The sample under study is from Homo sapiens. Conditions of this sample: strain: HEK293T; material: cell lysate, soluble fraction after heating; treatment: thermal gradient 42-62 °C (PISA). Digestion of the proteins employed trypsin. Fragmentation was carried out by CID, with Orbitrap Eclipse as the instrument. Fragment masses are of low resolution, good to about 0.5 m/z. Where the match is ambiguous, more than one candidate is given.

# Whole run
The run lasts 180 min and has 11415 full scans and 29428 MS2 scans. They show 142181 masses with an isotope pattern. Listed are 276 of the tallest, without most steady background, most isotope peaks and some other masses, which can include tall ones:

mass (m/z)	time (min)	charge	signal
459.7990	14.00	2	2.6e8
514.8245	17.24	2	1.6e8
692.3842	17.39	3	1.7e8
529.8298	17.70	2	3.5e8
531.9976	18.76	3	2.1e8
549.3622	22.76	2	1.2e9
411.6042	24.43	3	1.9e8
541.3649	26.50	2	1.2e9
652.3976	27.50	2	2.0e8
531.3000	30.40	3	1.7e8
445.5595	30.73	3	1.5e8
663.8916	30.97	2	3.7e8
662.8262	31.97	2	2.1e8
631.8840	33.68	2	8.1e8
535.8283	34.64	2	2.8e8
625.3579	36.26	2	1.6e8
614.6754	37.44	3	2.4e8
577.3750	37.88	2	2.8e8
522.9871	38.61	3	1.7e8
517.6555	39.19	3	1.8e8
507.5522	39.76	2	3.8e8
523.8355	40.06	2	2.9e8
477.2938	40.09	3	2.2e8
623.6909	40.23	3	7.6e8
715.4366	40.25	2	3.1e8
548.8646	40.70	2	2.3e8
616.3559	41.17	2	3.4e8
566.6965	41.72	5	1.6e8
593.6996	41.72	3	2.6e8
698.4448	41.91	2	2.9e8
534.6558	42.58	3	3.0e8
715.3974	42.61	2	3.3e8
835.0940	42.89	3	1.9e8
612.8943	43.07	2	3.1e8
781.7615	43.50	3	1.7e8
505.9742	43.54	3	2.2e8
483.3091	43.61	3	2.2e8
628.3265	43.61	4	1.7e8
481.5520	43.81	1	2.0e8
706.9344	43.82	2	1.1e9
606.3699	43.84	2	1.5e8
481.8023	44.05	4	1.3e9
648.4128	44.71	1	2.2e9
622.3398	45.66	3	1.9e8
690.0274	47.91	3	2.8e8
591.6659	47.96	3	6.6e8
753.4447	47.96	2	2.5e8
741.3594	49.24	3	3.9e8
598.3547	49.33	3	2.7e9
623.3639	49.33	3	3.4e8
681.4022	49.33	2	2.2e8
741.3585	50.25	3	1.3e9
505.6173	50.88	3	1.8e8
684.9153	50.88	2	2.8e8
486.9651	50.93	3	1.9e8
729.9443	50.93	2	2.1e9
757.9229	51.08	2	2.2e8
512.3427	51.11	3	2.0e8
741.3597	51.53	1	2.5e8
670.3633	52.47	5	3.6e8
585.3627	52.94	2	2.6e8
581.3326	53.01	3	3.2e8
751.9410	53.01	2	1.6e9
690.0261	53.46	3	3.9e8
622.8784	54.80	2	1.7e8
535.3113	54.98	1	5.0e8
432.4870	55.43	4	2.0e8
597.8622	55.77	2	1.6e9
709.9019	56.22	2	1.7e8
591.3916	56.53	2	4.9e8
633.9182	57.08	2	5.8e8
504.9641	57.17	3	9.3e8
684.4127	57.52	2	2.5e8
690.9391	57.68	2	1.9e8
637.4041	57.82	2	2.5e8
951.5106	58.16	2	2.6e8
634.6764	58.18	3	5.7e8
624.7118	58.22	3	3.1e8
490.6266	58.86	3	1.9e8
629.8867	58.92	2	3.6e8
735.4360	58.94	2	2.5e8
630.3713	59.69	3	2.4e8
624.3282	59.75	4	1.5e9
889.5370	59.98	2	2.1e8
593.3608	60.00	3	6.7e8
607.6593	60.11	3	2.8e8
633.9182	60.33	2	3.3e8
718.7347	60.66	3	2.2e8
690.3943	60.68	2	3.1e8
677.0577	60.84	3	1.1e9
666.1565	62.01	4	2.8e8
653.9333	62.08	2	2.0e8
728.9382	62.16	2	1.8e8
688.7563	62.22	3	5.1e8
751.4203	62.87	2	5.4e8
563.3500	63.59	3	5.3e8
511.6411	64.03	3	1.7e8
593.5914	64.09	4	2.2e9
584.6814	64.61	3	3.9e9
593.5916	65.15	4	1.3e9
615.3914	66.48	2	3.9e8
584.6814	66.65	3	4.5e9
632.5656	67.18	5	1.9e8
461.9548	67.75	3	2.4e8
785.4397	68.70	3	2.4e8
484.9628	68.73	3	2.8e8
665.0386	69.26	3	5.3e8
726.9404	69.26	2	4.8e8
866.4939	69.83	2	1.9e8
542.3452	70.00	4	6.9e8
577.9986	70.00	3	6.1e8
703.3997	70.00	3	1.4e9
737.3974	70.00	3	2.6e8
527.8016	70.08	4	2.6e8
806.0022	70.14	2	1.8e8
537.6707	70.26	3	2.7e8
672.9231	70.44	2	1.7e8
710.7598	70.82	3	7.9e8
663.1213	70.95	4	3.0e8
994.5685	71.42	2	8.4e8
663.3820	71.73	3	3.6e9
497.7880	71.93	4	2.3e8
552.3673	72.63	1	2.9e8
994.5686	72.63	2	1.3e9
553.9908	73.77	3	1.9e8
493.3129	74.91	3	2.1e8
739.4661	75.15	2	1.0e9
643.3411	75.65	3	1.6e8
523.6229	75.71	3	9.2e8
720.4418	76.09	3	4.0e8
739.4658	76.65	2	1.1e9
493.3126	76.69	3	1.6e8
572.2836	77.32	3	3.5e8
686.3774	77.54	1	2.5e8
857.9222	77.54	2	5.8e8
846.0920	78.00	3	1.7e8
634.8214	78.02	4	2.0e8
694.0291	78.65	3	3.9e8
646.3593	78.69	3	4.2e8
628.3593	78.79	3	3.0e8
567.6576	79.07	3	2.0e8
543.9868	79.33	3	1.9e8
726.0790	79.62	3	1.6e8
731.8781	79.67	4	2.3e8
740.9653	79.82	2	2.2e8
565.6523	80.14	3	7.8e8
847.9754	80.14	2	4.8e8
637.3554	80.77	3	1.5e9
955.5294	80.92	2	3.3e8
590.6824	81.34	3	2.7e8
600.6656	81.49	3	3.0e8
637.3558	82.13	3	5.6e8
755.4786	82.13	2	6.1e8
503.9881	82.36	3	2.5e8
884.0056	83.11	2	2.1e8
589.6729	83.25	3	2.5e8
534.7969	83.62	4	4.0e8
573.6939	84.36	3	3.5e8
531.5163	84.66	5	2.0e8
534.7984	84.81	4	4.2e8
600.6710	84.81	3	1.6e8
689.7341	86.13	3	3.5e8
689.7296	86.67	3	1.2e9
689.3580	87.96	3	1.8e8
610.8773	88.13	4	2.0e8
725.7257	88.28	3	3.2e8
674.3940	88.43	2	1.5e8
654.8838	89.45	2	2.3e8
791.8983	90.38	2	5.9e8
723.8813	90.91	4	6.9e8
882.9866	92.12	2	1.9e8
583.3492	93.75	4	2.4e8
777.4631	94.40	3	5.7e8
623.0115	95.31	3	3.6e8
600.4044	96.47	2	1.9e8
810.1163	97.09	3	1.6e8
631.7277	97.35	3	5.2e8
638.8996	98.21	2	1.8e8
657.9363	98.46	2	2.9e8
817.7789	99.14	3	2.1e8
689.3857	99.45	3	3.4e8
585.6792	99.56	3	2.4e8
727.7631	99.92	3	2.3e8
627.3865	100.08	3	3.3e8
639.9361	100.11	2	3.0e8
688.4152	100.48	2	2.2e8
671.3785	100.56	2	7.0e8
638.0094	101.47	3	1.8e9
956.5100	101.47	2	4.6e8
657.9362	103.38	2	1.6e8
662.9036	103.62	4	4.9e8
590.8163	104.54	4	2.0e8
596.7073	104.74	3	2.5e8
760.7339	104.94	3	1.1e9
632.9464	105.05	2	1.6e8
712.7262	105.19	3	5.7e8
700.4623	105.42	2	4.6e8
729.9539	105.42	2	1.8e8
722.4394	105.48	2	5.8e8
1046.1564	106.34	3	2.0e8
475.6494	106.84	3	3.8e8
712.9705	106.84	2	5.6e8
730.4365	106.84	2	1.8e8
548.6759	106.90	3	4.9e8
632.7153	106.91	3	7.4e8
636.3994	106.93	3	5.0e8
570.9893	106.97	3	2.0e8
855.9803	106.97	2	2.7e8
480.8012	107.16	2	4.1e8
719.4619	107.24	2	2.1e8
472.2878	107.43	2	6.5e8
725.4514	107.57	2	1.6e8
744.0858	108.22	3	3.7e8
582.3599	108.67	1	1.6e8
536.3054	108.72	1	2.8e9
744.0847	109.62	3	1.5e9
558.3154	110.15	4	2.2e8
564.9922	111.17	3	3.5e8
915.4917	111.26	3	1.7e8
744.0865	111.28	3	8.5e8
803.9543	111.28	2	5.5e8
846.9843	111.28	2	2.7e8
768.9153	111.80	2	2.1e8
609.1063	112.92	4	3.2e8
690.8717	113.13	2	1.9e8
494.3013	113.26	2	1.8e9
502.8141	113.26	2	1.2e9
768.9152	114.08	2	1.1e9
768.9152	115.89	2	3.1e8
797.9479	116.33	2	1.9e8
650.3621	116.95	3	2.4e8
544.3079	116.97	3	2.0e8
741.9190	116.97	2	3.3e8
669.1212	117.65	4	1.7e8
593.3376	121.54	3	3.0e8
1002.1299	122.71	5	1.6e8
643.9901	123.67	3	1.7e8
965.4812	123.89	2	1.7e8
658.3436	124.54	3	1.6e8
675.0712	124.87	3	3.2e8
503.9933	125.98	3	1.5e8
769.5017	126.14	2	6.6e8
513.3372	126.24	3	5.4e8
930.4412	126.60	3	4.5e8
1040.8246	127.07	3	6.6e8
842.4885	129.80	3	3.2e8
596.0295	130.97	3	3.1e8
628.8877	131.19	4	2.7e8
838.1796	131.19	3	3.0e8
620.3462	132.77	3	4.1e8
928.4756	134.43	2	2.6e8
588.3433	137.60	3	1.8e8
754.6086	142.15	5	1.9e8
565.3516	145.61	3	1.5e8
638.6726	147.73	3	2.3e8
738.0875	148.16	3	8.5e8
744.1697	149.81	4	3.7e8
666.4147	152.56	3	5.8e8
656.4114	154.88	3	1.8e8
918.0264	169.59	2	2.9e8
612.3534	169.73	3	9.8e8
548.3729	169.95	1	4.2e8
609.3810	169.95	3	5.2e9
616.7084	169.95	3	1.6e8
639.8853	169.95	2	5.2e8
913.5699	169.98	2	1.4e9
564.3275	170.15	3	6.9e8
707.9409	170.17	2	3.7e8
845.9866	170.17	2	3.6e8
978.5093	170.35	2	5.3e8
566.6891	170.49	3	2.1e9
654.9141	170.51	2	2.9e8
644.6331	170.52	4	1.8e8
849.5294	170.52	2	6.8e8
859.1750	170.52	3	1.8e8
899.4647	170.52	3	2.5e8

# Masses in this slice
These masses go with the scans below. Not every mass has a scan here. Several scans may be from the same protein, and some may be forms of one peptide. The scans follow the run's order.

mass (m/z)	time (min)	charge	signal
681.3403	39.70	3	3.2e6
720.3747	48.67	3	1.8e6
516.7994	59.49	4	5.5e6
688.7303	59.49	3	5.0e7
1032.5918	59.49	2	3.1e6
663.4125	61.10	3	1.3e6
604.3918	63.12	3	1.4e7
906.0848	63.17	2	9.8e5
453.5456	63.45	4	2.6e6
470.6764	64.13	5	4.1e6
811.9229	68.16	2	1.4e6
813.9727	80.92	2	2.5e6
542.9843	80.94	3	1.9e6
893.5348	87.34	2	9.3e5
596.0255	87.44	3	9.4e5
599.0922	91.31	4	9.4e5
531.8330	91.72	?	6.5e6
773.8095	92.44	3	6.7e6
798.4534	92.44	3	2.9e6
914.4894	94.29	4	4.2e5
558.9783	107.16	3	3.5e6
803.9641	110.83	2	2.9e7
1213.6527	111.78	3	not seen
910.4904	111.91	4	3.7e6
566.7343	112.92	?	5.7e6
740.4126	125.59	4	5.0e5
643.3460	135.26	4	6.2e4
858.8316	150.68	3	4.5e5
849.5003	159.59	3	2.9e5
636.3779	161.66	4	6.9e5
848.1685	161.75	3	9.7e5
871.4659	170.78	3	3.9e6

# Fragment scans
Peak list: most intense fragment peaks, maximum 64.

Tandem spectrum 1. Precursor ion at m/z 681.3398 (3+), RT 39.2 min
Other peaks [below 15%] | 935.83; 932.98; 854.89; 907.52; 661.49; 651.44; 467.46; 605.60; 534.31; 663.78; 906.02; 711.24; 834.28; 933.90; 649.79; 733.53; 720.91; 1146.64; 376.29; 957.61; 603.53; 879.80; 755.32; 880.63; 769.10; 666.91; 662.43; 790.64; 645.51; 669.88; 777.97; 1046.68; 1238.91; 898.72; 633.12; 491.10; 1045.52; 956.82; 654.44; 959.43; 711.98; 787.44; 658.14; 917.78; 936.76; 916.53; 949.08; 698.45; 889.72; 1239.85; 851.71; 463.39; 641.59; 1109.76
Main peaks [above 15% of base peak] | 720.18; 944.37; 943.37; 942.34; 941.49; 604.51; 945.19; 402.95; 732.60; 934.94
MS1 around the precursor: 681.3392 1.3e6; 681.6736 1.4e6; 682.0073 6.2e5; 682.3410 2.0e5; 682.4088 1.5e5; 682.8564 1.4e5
Best match: [+304.2071]-ALDGAFTEENRAQC[+57.0215]R
Reliability: 99%
Peak annotations:
376.29 b1
402.95 y6 2+
463.39 y3
467.46 y7 2+
534.31 y4
604.51 b3
605.60 b3 M+1
661.49 b4
662.43 b4 M+1
720.18 y12 2+
732.60 b5
733.53 b5 M+1
790.64 b12 2+
854.89 b13 2+
879.80 b6
934.94 b14 2+
1109.76 b8
1238.91 b9
1239.85 b9 M+1

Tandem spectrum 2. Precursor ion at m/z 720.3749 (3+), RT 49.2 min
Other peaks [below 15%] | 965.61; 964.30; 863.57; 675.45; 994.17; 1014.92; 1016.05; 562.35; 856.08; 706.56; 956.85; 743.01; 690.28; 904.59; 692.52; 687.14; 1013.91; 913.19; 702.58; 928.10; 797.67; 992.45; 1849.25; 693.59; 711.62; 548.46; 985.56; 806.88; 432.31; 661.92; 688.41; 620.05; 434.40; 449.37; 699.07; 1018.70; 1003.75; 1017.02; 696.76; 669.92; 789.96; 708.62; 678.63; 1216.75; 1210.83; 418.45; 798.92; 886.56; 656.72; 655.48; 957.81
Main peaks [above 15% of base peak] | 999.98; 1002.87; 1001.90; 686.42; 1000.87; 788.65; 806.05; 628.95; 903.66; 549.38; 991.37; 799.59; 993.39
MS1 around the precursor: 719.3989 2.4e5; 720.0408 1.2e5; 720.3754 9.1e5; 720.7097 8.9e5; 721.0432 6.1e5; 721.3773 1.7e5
Best match: [+304.2071]-EDC[+57.0215]K[+304.2071]DDILINC[+57.0215]R
Reliability: 99%
Peak annotations:
432.31 y3-NH3
434.40 b1
449.37 y3
549.38 b2
562.35 y4
628.95 b5 2+
675.45 y5
686.42 b6 2+
743.01 b7 2+
788.65 y6
799.59 b8 2+
806.05 y10 2+
856.08 b9 2+
863.57 y11 2+
886.56 y7-NH3
903.66 y7
904.59 y7 M+1
913.19 b10 2+
993.39 b11 2+
1018.70 y8

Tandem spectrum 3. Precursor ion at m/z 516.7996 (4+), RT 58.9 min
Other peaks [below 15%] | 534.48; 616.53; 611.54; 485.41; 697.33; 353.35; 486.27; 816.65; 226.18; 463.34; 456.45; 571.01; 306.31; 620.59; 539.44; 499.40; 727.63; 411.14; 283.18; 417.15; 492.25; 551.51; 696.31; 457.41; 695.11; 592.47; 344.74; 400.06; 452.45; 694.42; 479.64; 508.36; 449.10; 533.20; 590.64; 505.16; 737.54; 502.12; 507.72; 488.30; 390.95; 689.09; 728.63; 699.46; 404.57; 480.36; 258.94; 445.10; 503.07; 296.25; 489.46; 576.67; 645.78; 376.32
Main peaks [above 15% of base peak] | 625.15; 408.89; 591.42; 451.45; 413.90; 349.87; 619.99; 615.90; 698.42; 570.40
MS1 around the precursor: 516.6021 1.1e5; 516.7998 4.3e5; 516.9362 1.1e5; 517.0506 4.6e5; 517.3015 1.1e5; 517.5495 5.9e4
Best match: [+304.2071]-ASAGPQPLLVQSC[+57.0215]K[+304.2071]
Reliability: 99%
Peak annotations:
226.18 y1 2+
349.87 y3 2+
376.32 b1
408.89 b6 2+
413.90 y4 2+
451.45 y1
452.45 y1 M+1
463.34 b2
534.48 b3
570.40 b9 2+
591.42 b4
592.47 b4 M+1
611.54 y2
619.99 b10 2+
625.15 y8 2+
689.09 y9 2+
698.42 y3
699.46 y3 M+1
737.54 y10 2+
816.65 b6

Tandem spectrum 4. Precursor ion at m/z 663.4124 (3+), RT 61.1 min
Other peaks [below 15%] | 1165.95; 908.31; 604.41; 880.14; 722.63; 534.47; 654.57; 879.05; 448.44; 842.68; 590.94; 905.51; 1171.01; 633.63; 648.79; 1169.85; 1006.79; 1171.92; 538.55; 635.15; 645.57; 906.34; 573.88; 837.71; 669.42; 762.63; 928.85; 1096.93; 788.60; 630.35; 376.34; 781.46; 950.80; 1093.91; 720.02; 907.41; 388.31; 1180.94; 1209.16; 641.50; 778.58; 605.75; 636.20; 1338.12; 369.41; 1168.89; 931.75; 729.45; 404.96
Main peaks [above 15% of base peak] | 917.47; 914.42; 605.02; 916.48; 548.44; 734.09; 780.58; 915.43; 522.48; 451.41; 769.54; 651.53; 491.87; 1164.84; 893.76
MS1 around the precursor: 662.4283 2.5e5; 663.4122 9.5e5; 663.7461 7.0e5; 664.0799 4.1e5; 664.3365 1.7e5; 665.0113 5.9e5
Best match: [+304.2071]-K[+304.2071]ASSLIEEAK[+304.2071]
Reliability: 99%
Peak annotations:
369.41 b1 2+
404.96 b2 2+
448.44 b3 2+
451.41 y1
491.87 b4 2+
522.48 y2
548.44 b5 2+
590.94 y8 2+
605.02 b6 2+
651.53 y3
734.09 b8 2+
762.63 y4-H2O
769.54 b9 2+
780.58 y4
781.46 y4 M+1
893.76 y5
1006.79 y6

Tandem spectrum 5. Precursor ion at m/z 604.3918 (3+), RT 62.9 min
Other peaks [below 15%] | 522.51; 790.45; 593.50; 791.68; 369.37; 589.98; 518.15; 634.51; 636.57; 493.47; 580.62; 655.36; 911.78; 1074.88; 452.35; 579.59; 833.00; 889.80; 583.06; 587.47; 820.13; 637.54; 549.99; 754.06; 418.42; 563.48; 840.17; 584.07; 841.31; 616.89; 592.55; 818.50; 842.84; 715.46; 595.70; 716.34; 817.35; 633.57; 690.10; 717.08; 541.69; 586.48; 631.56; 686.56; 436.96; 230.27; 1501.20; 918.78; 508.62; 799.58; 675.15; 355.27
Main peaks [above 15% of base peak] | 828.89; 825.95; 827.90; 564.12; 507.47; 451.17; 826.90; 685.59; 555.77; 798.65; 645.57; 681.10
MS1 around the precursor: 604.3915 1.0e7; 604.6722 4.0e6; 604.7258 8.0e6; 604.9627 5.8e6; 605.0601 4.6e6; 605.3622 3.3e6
Best match: [+304.2071]-K[+304.2071]YIIYAK[+304.2071]
Reliability: 99%
Peak annotations:
369.37 b1 2+
451.17 b2 2+
507.47 b3 2+
522.51 y2
555.77 b4-NH3 2+
564.12 b4 2+
636.57 b5-H2O 2+
645.57 b5 2+
681.10 b6 2+
685.59 y3
686.56 y3 M+1
798.65 y4
799.58 y4 M+1
911.78 y5
1074.88 y6

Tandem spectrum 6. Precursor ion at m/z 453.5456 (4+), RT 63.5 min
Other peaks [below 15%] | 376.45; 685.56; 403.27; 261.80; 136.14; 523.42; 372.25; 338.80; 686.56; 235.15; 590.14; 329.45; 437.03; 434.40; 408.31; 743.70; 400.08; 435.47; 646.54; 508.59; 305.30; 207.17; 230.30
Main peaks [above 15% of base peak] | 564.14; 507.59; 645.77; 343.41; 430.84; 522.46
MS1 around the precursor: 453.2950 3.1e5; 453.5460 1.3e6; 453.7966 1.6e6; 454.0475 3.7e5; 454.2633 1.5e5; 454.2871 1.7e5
The same neutral mass as scan 5, in a different charge state. The peaks in common include scan 5's b3 2+, b4 2+, b5 2+, y2 and y3.
Best match: [+304.2071]-K[+304.2071]YIIYAK[+304.2071]
Reliability: 90%
Peak annotations:
136.14 imm Y
261.80 y2 2+
343.41 y3 2+
507.59 b3 2+
522.46 y2
523.42 y2 M+1
564.14 b4 2+
645.77 b5 2+
685.56 y3
686.56 y3 M+1

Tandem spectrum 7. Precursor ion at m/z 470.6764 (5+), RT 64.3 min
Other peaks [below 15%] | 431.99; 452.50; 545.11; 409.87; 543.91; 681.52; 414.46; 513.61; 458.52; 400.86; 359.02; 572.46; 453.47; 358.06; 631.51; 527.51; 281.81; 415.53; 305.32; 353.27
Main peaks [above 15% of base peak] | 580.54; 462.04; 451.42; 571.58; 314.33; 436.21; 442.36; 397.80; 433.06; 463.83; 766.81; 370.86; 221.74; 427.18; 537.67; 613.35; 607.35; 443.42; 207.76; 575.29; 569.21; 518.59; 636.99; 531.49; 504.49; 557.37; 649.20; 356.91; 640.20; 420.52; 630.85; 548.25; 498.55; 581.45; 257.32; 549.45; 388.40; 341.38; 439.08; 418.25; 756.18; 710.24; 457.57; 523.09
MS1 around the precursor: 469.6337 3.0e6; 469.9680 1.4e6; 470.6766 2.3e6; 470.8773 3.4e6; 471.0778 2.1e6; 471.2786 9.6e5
Best match: [+304.2071]-HANIVTLHDIIHTEK[+304.2071]
Reliability: 99%
Peak annotations:
221.74 b1 2+
257.32 b2 2+
314.33 b3 2+
370.86 b4 2+
397.80 b8 3+
420.52 b5 2+
436.21 b9 3+
442.36 b1
451.42 y1
452.50 y1 M+1
527.51 b7 2+
537.67 y11 3+
575.29 y12 3+
580.54 y2 or y7 2+
613.35 y13 3+
649.20 y8 2+
681.52 y3
710.24 b10 2+
756.18 y10 2+
766.81 b11 2+

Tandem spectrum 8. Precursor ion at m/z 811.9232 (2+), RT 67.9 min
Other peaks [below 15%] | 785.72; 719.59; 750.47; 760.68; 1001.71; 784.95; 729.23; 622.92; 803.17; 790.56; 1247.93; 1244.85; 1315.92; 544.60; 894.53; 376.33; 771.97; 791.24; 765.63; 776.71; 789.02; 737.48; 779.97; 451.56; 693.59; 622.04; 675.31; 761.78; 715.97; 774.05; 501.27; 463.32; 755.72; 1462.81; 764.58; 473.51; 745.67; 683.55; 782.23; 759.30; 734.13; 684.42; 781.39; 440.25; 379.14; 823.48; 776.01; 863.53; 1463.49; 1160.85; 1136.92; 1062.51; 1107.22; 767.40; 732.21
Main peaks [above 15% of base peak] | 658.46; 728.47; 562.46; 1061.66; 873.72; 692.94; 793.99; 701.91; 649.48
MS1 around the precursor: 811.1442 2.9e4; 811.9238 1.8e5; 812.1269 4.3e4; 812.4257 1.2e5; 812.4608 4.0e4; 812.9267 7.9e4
Best match: [+304.2071]-ASVPTIQDQASAM
Reliability: 99%
Peak annotations:
376.33 b1
463.32 b2
544.60 b3-H2O
562.46 b3
750.47 y7
760.68 b5
761.78 b5 M+1
803.17 precursor-H2O 2+
863.53 y8
873.72 b6
1001.71 b7
1061.66 y10
1062.51 y10 M+1
1160.85 y11
1244.85 b9
1315.92 b10

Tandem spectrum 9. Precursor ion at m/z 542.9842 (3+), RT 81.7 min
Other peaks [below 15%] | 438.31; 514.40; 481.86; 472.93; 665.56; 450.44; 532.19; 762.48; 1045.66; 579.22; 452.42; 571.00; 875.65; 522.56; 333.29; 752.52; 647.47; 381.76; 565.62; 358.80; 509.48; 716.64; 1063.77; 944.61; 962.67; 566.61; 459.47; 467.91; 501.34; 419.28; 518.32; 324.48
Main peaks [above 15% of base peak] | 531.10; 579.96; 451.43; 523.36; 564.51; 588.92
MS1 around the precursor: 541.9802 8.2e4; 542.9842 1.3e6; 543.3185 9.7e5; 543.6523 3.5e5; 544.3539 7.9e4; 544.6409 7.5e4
Best match: [+304.2071]-NPMDLSTIK[+304.2071]
Reliability: 99%
Peak annotations:
438.31 b5 2+
451.43 y1
452.42 y1 M+1
472.93 b6-H2O 2+
481.86 b6 2+ or y6-H2O 2+
523.36 b7-H2O 2+
564.51 y2
565.62 y2 M+1
579.96 b8-H2O 2+
588.92 b8 2+
665.56 y3
762.48 b4
875.65 b5
1045.66 b7-H2O

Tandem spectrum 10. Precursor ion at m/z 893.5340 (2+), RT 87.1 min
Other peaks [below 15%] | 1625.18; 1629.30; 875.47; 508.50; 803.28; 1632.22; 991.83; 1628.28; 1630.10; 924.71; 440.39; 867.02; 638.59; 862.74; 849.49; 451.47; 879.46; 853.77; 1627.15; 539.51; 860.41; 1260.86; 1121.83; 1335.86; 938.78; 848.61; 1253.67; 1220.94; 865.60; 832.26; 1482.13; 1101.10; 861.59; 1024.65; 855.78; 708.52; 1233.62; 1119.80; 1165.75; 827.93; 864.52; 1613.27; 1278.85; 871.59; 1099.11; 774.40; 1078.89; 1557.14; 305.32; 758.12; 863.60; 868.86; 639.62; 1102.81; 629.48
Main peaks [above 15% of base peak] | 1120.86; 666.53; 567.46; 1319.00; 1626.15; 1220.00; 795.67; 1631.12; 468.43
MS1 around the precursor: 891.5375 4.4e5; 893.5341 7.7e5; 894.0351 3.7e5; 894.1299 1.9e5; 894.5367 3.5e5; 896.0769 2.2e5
Best match: [+304.2071]-YVVPVESSLGK[+304.2071]
Reliability: 99%
Peak annotations:
440.39 a1
451.47 y1
468.43 b1
508.50 y2
539.51 a2
567.46 b2
638.59 a3
666.53 b3
708.52 y4
795.67 y5
862.74 b5
863.60 b5 M+1
924.71 y6
991.83 b6
1078.89 b7
1102.81 y8-H2O
1120.86 y8
1121.83 y8 M+1
1165.75 b8
1220.00 y9
1220.94 y9 M+1
1260.86 b9-H2O
1278.85 b9
1319.00 y10
1335.86 b10

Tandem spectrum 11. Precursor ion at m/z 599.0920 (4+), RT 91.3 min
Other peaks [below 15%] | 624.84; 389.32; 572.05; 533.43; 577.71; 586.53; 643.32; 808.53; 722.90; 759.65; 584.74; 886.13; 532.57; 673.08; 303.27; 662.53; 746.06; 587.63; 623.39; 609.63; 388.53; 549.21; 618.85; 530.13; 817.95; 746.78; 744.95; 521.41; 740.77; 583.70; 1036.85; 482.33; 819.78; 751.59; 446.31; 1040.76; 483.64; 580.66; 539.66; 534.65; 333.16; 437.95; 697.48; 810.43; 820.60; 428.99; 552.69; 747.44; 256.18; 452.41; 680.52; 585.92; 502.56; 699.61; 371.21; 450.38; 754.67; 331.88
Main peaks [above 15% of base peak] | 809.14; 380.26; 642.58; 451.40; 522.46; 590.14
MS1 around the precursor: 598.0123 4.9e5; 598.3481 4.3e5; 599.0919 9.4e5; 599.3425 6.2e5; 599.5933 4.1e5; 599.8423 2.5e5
Best match: [+304.2071]-VRGDINVLLC[+57.0215]GDPGTAK[+304.2071]
Reliability: 99%
Peak annotations:
389.32 y5 2+
451.40 y1
452.41 y1 M+1
522.46 y2
530.13 b7 2+
532.57 a2
586.53 b8 2+
623.39 y3
662.53 y4-H2O
722.90 b10 2+
759.65 y5-H2O
809.14 b12 2+
886.13 b14 2+

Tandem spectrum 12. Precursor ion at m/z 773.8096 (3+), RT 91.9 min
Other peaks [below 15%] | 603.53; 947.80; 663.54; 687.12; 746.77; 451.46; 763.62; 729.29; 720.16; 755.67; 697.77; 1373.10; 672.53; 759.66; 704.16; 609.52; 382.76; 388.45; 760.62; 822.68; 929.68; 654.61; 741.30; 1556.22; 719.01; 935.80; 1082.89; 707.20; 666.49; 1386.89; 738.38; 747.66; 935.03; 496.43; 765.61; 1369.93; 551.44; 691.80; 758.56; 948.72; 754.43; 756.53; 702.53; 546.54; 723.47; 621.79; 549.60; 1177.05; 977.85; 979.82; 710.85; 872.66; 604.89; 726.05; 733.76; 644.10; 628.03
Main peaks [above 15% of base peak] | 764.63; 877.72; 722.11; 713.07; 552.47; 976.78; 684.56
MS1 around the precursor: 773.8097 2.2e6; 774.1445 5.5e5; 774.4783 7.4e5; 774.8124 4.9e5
Best match: GVGIK[+304.2071]STPVTVVLPDTK[+304.2071]
Reliability: 99%
Peak annotations:
451.46 y1
552.47 y2
663.54 b11-H2O 2+
672.53 b11 2+
687.12 y10 2+
713.07 b12-H2O 2+
722.11 b12 2+ or y15 3+
759.66 b5
764.63 y4
765.61 y4 M+1
877.72 y5
929.68 b7-H2O
947.80 b7
948.72 b7 M+1
976.78 y6
977.85 y6 M+1
1373.10 y10
1556.22 b13

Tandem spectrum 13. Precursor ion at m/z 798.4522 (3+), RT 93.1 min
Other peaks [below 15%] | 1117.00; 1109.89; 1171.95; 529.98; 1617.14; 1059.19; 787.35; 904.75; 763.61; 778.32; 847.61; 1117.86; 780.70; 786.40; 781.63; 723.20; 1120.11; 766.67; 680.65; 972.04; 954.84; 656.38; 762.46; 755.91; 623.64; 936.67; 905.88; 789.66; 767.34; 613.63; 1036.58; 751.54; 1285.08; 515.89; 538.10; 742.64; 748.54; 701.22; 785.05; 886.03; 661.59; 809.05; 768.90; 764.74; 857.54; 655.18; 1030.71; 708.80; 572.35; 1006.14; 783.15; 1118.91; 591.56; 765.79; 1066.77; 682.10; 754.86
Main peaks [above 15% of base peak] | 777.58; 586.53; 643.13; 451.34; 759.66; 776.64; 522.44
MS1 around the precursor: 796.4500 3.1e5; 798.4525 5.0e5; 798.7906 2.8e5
Same neutral mass as scan 11, in a different charge state, but 2 min later. The peaks in common include scan 11's b7 2+, b8 2+, b10 2+, b12 2+, b14 2+, y1, y2 and y3.
Best match: [+304.2071]-VRGDINVLLC[+57.0215]GDPGTAK[+304.2071]
Reliability: 99%
Peak annotations:
451.34 y1
522.44 y2
529.98 b7 2+
586.53 b8 2+
623.64 y3
643.13 b9 2+
680.65 y4
723.20 b10 2+
742.64 b11-H2O 2+
751.54 b11 2+
759.66 y5-H2O
777.58 y5
809.05 b12 2+
857.54 b13 2+
886.03 b14 2+
936.67 b15 2+
972.04 b16 2+
1109.89 y8
1171.95 b8
1285.08 b9
1617.14 b12

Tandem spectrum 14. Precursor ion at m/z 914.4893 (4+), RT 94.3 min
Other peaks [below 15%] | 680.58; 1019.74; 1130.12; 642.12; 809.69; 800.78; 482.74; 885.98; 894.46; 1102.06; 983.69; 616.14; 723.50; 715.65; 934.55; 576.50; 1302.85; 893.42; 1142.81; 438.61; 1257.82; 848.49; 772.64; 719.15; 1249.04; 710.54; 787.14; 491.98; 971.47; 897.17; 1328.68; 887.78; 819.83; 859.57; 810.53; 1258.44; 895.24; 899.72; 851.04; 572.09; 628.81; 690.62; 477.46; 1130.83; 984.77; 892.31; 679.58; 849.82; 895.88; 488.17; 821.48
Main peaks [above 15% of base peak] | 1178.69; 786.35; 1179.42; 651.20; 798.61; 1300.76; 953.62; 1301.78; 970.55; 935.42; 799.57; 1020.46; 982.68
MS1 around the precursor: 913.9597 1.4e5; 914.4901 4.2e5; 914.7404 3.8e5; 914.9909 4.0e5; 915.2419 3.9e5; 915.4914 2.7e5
Best match: [+304.2071]-GDVM[+15.9949]STAC[+57.0215]GTPGYVAPEVLAQK[+304.2071]PYSK[+304.2071]
Reliability: 99%
Peak annotations:
477.46 b2
576.50 b3
616.14 y5 2+
651.20 b10 2+
715.65 y7 2+
723.50 b4
798.61 y4
799.57 y4 M+1
809.69 b13 2+
894.46 b15 2+
970.55 y12 2+
982.68 b7
983.69 b7 M+1
1019.74 y13 2+
1130.12 y15 2+
1142.81 b8
1300.76 b10
1301.78 b10 M+1

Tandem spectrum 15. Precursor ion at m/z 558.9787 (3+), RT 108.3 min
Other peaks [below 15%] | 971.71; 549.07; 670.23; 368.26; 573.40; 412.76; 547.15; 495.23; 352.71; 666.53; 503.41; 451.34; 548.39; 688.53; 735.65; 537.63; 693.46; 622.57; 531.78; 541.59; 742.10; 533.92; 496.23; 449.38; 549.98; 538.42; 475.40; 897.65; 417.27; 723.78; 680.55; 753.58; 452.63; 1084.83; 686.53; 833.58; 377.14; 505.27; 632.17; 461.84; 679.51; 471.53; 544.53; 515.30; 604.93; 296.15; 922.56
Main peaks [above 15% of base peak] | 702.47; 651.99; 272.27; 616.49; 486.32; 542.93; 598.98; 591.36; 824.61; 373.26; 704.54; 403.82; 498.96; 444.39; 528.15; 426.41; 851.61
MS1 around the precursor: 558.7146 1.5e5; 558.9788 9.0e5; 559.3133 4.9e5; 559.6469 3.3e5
Best match: [+304.2071]-VVYSAFLM[+15.9949]ATPR
Reliability: 99%
Peak annotations:
272.27 y2
352.71 y6 2+
373.26 y3
426.41 y7 2+ or y4-H2O
444.39 y4
461.84 y8 2+
475.40 a2
486.32 b6 2+
503.41 b2
533.92 b7-H2O 2+
542.93 b7 2+
573.40 y5-H2O
591.36 y5
616.49 b8 2+
651.99 b9 2+
666.53 b3
693.46 b10-H2O 2+
702.47 b10 2+
704.54 y6
735.65 b4-H2O
742.10 b11-H2O 2+
753.58 b4
824.61 b5
833.58 y7-H2O
851.61 y7
922.56 y8
971.71 b6
1084.83 b7

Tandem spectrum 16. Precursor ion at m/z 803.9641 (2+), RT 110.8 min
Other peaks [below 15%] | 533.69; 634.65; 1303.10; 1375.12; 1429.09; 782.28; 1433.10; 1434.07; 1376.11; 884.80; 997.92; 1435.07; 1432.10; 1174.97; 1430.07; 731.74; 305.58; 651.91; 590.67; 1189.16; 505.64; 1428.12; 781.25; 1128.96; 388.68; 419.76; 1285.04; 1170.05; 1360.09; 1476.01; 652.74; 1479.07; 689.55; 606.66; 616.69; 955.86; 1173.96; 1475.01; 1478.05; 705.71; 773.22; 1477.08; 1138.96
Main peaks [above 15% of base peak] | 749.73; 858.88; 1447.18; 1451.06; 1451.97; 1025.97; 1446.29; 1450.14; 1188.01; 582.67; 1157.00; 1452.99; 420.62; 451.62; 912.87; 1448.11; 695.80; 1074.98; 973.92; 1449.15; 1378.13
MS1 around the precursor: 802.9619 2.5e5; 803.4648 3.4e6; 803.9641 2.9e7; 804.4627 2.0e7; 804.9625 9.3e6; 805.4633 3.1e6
Best match: unknown

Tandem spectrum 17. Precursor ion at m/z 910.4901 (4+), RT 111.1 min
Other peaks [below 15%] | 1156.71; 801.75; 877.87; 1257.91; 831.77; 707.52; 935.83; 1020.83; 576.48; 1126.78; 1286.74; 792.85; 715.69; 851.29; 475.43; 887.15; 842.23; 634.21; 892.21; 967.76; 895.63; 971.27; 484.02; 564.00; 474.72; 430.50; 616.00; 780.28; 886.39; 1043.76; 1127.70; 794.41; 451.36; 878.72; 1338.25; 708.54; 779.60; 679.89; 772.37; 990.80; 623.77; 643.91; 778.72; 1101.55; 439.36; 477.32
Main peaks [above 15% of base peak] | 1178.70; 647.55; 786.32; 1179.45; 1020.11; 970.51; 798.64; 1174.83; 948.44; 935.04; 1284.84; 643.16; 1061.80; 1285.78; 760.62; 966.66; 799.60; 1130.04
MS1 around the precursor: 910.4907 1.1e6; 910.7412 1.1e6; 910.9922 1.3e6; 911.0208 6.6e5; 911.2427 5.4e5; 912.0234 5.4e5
Relative to scan 14, this peptide measures about 16.00 Da lighter. Shared peaks include scan 14's b2, b3, y4, y5 2+, y7 2+, y12 2+, y13 2+ and y15 2+. Shifted by that mass, divided by the ion's charge: scan 14's b4 to 707.52, b7 to 966.66, b8 to 1126.78, b10 to 1284.84, b10 2+ to 643.16.
Best match: [+304.2071]-GDVMSTAC[+57.0215]GTPGYVAPEVLAQK[+304.2071]PYSK[+304.2071]
Reliability: 99%
Peak annotations:
451.36 y1
477.32 b2
576.48 b3
616.00 y5 2+
643.16 b10 2+
707.52 b4
708.54 b4 M+1
715.69 y7 2+
794.41 b5
798.64 y4
799.60 y4 M+1
801.75 b13 2+
895.63 b6
935.04 b16 2+ or y11 2+
966.66 b7
967.76 b7 M+1
970.51 y12 2+
1020.11 y13 2+
1101.55 y14 2+
1126.78 b8
1127.70 b8 M+1
1130.04 y15 2+
1284.84 b10
1285.78 b10 M+1

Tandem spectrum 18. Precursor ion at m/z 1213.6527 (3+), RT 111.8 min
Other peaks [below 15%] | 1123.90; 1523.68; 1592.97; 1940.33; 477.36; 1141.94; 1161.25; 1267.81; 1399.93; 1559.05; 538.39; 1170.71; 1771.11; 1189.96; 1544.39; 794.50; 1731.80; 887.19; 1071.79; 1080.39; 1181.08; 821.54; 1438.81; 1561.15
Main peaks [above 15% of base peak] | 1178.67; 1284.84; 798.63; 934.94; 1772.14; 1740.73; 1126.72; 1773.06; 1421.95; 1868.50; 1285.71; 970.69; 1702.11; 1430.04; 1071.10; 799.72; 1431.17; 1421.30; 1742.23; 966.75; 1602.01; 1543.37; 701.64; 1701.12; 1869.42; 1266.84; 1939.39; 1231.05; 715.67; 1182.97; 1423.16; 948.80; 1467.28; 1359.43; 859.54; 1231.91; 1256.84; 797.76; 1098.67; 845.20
The same neutral mass as scan 17, in a different charge state. The peaks in common include scan 17's b2, b5, b7, b8, b10, y4 and y7 2+.
Best match: [+304.2071]-GDVMSTAC[+57.0215]GTPGYVAPEVLAQK[+304.2071]PYSK[+304.2071]
Reliability: 99%
Peak annotations:
477.36 b2
538.39 y2
701.64 y3
715.67 y7 2+
794.50 b5
798.63 y4
799.72 y4 M+1
934.94 y11 2+ or b16 2+
948.80 b7-H2O
966.75 b7
1098.67 a8
1126.72 b8
1178.67 y16 2+
1231.05 y5
1231.91 y5 M+1
1256.84 a10
1266.84 b10-H2O
1267.81 b10-H2O M+1
1284.84 b10
1285.71 b10 M+1
1421.30 b22 2+
1430.04 y7
1431.17 y7 M+1
1438.81 b12
1467.28 y22 2+
1523.68 y23-H2O 2+
1543.37 y8
1544.39 y8 M+1
1602.01 b13
1701.12 b14
1771.11 y10
1772.14 b15
1773.06 b15 M+1
1868.50 y11
1869.42 y11 M+1
1939.39 y12
1940.33 y12 M+1

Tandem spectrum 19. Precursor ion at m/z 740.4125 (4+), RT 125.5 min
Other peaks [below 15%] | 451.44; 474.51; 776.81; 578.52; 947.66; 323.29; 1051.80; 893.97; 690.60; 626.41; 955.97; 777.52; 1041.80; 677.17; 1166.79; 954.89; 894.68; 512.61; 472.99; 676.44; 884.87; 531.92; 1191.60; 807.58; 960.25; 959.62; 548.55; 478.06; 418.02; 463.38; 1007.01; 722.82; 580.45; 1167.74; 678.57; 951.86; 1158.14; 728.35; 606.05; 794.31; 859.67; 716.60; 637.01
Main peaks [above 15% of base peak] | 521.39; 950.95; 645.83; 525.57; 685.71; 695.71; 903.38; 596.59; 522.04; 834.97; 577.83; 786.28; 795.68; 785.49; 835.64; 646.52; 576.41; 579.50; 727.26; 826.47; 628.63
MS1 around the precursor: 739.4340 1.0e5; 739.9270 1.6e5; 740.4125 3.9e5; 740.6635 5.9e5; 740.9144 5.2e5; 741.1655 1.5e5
Best match: [+304.2071]-IEESAIDEVVVTNTIPHEVQK[+304.2071]
Reliability: 99%
Peak annotations:
451.44 y1
472.99 y5 2+
474.51 b6 2+
521.39 y6 2+
577.83 y7 2+
579.50 y2
580.45 y2 M+1
596.59 b8 2+
628.63 y8 2+
645.83 b9 2+
676.44 b3
678.57 y3
685.71 y9 2+
695.71 b10 2+
785.49 y11 2+
795.68 b12 2+
807.58 y4
834.97 y12 2+
893.97 b14-H2O 2+
903.38 b14 2+
947.66 b6
959.62 b15 2+
1041.80 y6
1191.60 b8

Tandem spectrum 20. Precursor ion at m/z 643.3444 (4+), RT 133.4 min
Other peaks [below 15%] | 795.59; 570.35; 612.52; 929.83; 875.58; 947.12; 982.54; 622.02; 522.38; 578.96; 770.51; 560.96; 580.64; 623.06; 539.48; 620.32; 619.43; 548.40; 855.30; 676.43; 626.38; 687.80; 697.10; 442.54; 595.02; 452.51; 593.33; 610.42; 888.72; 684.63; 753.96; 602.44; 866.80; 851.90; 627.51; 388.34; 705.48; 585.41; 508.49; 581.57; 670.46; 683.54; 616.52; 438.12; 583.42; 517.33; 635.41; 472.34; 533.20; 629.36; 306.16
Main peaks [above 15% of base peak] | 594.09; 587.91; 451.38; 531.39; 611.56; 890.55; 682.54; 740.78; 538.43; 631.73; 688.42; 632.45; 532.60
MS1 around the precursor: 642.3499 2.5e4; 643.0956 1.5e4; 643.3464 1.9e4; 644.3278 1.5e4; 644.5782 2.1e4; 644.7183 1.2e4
Best match: no reliable match

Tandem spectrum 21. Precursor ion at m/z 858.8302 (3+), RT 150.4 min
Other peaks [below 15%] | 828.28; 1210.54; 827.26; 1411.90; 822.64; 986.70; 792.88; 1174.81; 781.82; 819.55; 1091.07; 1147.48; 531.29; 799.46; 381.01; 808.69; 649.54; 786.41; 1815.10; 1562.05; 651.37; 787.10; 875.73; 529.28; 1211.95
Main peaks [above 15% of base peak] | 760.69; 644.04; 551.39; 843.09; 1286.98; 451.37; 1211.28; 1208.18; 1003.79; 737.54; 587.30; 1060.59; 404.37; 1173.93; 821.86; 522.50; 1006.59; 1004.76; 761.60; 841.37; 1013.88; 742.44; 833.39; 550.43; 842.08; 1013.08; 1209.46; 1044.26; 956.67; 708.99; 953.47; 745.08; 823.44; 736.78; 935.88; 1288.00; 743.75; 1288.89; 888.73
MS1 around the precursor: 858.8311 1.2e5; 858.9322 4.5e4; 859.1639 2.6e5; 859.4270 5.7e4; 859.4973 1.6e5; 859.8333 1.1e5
Best match: [+304.2071]-VPAGNW[+31.9898]VLIEGVDQPIVK[+304.2071]
Reliability: 85%
Close rivals: none of these (confidence 15%)
Peak annotations:
381.01 y4 2+
404.37 b1
451.37 y1
550.43 y2
644.04 b9 2+
743.75 b5 or y4-NH3
760.69 y4
761.60 y4 M+1
786.41 b12 2+
888.73 y5
956.67 b15 2+
986.70 y6-NH3
1003.79 y6
1004.76 y6 M+1
1013.08 b16 2+
1060.59 b7
1173.93 b8
1174.81 b8 M+1
1286.98 b9
1288.00 b9 M+1
1815.10 b14

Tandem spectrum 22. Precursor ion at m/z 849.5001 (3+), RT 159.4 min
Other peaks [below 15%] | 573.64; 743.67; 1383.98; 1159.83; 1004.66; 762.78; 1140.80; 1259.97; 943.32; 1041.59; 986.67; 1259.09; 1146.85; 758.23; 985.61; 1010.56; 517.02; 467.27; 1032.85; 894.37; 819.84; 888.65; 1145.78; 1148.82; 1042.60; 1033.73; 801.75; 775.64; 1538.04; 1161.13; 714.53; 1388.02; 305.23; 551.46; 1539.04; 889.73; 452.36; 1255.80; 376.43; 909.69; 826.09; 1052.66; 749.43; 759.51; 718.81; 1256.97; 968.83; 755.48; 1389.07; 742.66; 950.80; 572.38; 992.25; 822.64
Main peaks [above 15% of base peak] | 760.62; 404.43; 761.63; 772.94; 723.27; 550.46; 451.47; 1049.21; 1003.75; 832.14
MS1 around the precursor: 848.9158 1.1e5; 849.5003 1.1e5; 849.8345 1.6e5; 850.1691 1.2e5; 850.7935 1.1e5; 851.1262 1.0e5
Against scan 21, this peptide measures about 27.99 Da lighter. Recurring here: that scan's b1, y1, y2, y4, y5 and y6. Moved by the same mass: scan 21's b7 to 1032.85, b8 to 1145.78.
Best match: [+304.2071]-VPAGNW[+3.9949]VLIEGVDQPIVK[+304.2071]
Reliability: 90%
Peak annotations:
376.43 a1
404.43 b1
451.47 y1
452.36 y1 M+1
517.02 b7 2+
550.46 y2
551.46 y2 M+1
572.38 b3
573.64 b8 2+
723.27 b11 2+
742.66 y4-H2O
743.67 y4-NH3 or b5
758.23 y11 2+
760.62 y4
761.63 y4 M+1
772.94 b12 2+
888.65 y5
889.73 y5 M+1
894.37 b14 2+ or y13-NH3 2+
950.80 y14-H2O 2+
986.67 y6-NH3
1003.75 y6
1004.66 y6 M+1
1032.85 b7
1145.78 b8
1159.83 y8
1383.98 y10-H2O
1388.02 b10
1389.07 b10 M+1

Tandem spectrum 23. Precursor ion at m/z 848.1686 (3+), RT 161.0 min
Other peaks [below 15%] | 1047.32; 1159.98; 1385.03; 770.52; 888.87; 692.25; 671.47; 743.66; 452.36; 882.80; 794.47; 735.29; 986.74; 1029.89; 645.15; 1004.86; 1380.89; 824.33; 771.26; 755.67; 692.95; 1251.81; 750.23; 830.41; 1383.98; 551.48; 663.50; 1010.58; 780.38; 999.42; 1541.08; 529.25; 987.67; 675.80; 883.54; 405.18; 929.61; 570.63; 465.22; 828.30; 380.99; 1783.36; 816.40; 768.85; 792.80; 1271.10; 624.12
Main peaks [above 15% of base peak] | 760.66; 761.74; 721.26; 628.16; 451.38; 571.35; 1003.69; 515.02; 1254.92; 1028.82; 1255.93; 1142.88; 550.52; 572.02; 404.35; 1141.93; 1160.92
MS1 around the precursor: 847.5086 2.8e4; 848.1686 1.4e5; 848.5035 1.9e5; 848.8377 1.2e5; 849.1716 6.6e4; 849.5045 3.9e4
Against scan 22, this peptide measures about 3.99 Da lighter. The peaks in common include that scan's b1, y1, y2, y4, y5, y6 and y8. Shifted by that mass, divided by the ion's charge: that scan's b7 to 1028.82, b7 2+ to 515.02, b11 2+ to 721.26, b12 2+ to 770.52.
Best match: [+304.2071]-VPAGNWVLIEGVDQPIVK[+304.2071]
Reliability: 99%
Peak annotations:
380.99 y4 2+
404.35 b1
405.18 b1 M+1
451.38 y1
452.36 y1 M+1
515.02 b7 2+
550.52 y2
551.48 y2 M+1
628.16 b9 2+
645.15 y9 2+
663.50 y3
721.26 b11 2+
743.66 b5 or y4-NH3
760.66 y4
761.74 y4 M+1
770.52 b12 2+
828.30 b13 2+
888.87 y5
929.61 b6
1003.69 y6
1004.86 y6 M+1
1010.58 b7-H2O
1028.82 b7
1029.89 b7 M+1
1141.93 b8 or y8-H2O
1142.88 y8-NH3
1159.98 y8
1254.92 b9
1255.93 b9 M+1
1385.03 y10-NH3

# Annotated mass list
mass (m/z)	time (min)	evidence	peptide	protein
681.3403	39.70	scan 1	[+304.2071]-ALDGAFTEENRAQC[+57.0215]R	TLN1
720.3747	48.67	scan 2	[+304.2071]-EDC[+57.0215]K[+304.2071]DDILINC[+57.0215]R	DCAF6
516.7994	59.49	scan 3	[+304.2071]-ASAGPQPLLVQSC[+57.0215]K[+304.2071]	TLN1
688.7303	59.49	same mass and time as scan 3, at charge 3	[+304.2071]-ASAGPQPLLVQSC[+57.0215]K[+304.2071]	TLN1
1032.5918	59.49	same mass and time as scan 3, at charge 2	[+304.2071]-ASAGPQPLLVQSC[+57.0215]K[+304.2071]	TLN1
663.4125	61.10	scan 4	[+304.2071]-K[+304.2071]ASSLIEEAK[+304.2071]	TLN1
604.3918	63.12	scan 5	[+304.2071]-K[+304.2071]YIIYAK[+304.2071]	MCM2
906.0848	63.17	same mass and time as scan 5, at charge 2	[+304.2071]-K[+304.2071]YIIYAK[+304.2071]	MCM2
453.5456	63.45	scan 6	[+304.2071]-K[+304.2071]YIIYAK[+304.2071]	MCM2
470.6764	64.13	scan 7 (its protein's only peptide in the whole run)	[+304.2071]-HANIVTLHDIIHTEK[+304.2071]	CDK16 (rests on one peptide)
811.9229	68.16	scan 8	[+304.2071]-ASVPTIQDQASAM	TLN1
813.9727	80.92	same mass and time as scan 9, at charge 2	[+304.2071]-NPMDLSTIK[+304.2071]	TRIM24 (or a close relative)
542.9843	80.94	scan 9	[+304.2071]-NPMDLSTIK[+304.2071]	TRIM24 (or a close relative)
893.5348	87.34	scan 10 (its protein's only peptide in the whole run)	[+304.2071]-YVVPVESSLGK[+304.2071]	APAF1 (rests on one peptide)
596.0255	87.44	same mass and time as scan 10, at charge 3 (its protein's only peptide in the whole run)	[+304.2071]-YVVPVESSLGK[+304.2071]	APAF1 (rests on one peptide)
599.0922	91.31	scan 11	[+304.2071]-VRGDINVLLC[+57.0215]GDPGTAK[+304.2071]	MCM2
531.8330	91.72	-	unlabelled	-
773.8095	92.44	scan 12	GVGIK[+304.2071]STPVTVVLPDTK[+304.2071]	EFTUD2
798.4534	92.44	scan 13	[+304.2071]-VRGDINVLLC[+57.0215]GDPGTAK[+304.2071]	MCM2
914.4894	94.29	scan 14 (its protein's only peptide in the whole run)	[+304.2071]-GDVM[+15.9949]STAC[+57.0215]GTPGYVAPEVLAQK[+304.2071]PYSK[+304.2071]	CAMK1D (rests on one peptide)
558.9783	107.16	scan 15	[+304.2071]-VVYSAFLM[+15.9949]ATPR	EFTUD2
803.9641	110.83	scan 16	unlabelled	-
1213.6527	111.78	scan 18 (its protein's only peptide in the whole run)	[+304.2071]-GDVMSTAC[+57.0215]GTPGYVAPEVLAQK[+304.2071]PYSK[+304.2071]	CAMK1D (rests on one peptide)
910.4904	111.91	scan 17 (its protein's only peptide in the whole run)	[+304.2071]-GDVMSTAC[+57.0215]GTPGYVAPEVLAQK[+304.2071]PYSK[+304.2071]	CAMK1D (rests on one peptide)
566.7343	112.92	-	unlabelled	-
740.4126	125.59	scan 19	[+304.2071]-IEESAIDEVVVTNTIPHEVQK[+304.2071]	PRPSAP2
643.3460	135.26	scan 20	unlabelled	-
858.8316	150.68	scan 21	[+304.2071]-VPAGNW[+31.9898]VLIEGVDQPIVK[+304.2071]	EFTUD2
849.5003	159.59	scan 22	[+304.2071]-VPAGNW[+3.9949]VLIEGVDQPIVK[+304.2071]	EFTUD2
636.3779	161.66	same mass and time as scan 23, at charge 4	[+304.2071]-VPAGNWVLIEGVDQPIVK[+304.2071]	EFTUD2
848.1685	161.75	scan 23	[+304.2071]-VPAGNWVLIEGVDQPIVK[+304.2071]	EFTUD2
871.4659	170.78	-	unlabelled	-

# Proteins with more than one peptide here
- Scans 1, 3, 4 and 8: 4 peptides of Talin-1 (TLN1, Q9Y490). These scans cover residues 944-957, 1006-1018, 1161-1170 and 1545-1559 of its 2541 residues.
- Scans 5, 6, 11 and 13: 2 peptides of DNA replication licensing factor MCM2 (MCM2, P49736). These scans cover residues 513-529 and 722-728 of its 904 residues.
- Scans 12, 15, 21, 22 and 23: 3 peptides of 116 kDa U5 small nuclear ribonucleoprotein component (EFTUD2, Q15029). These scans cover residues 178-194, 544-561 and 815-826 of its 972 residues.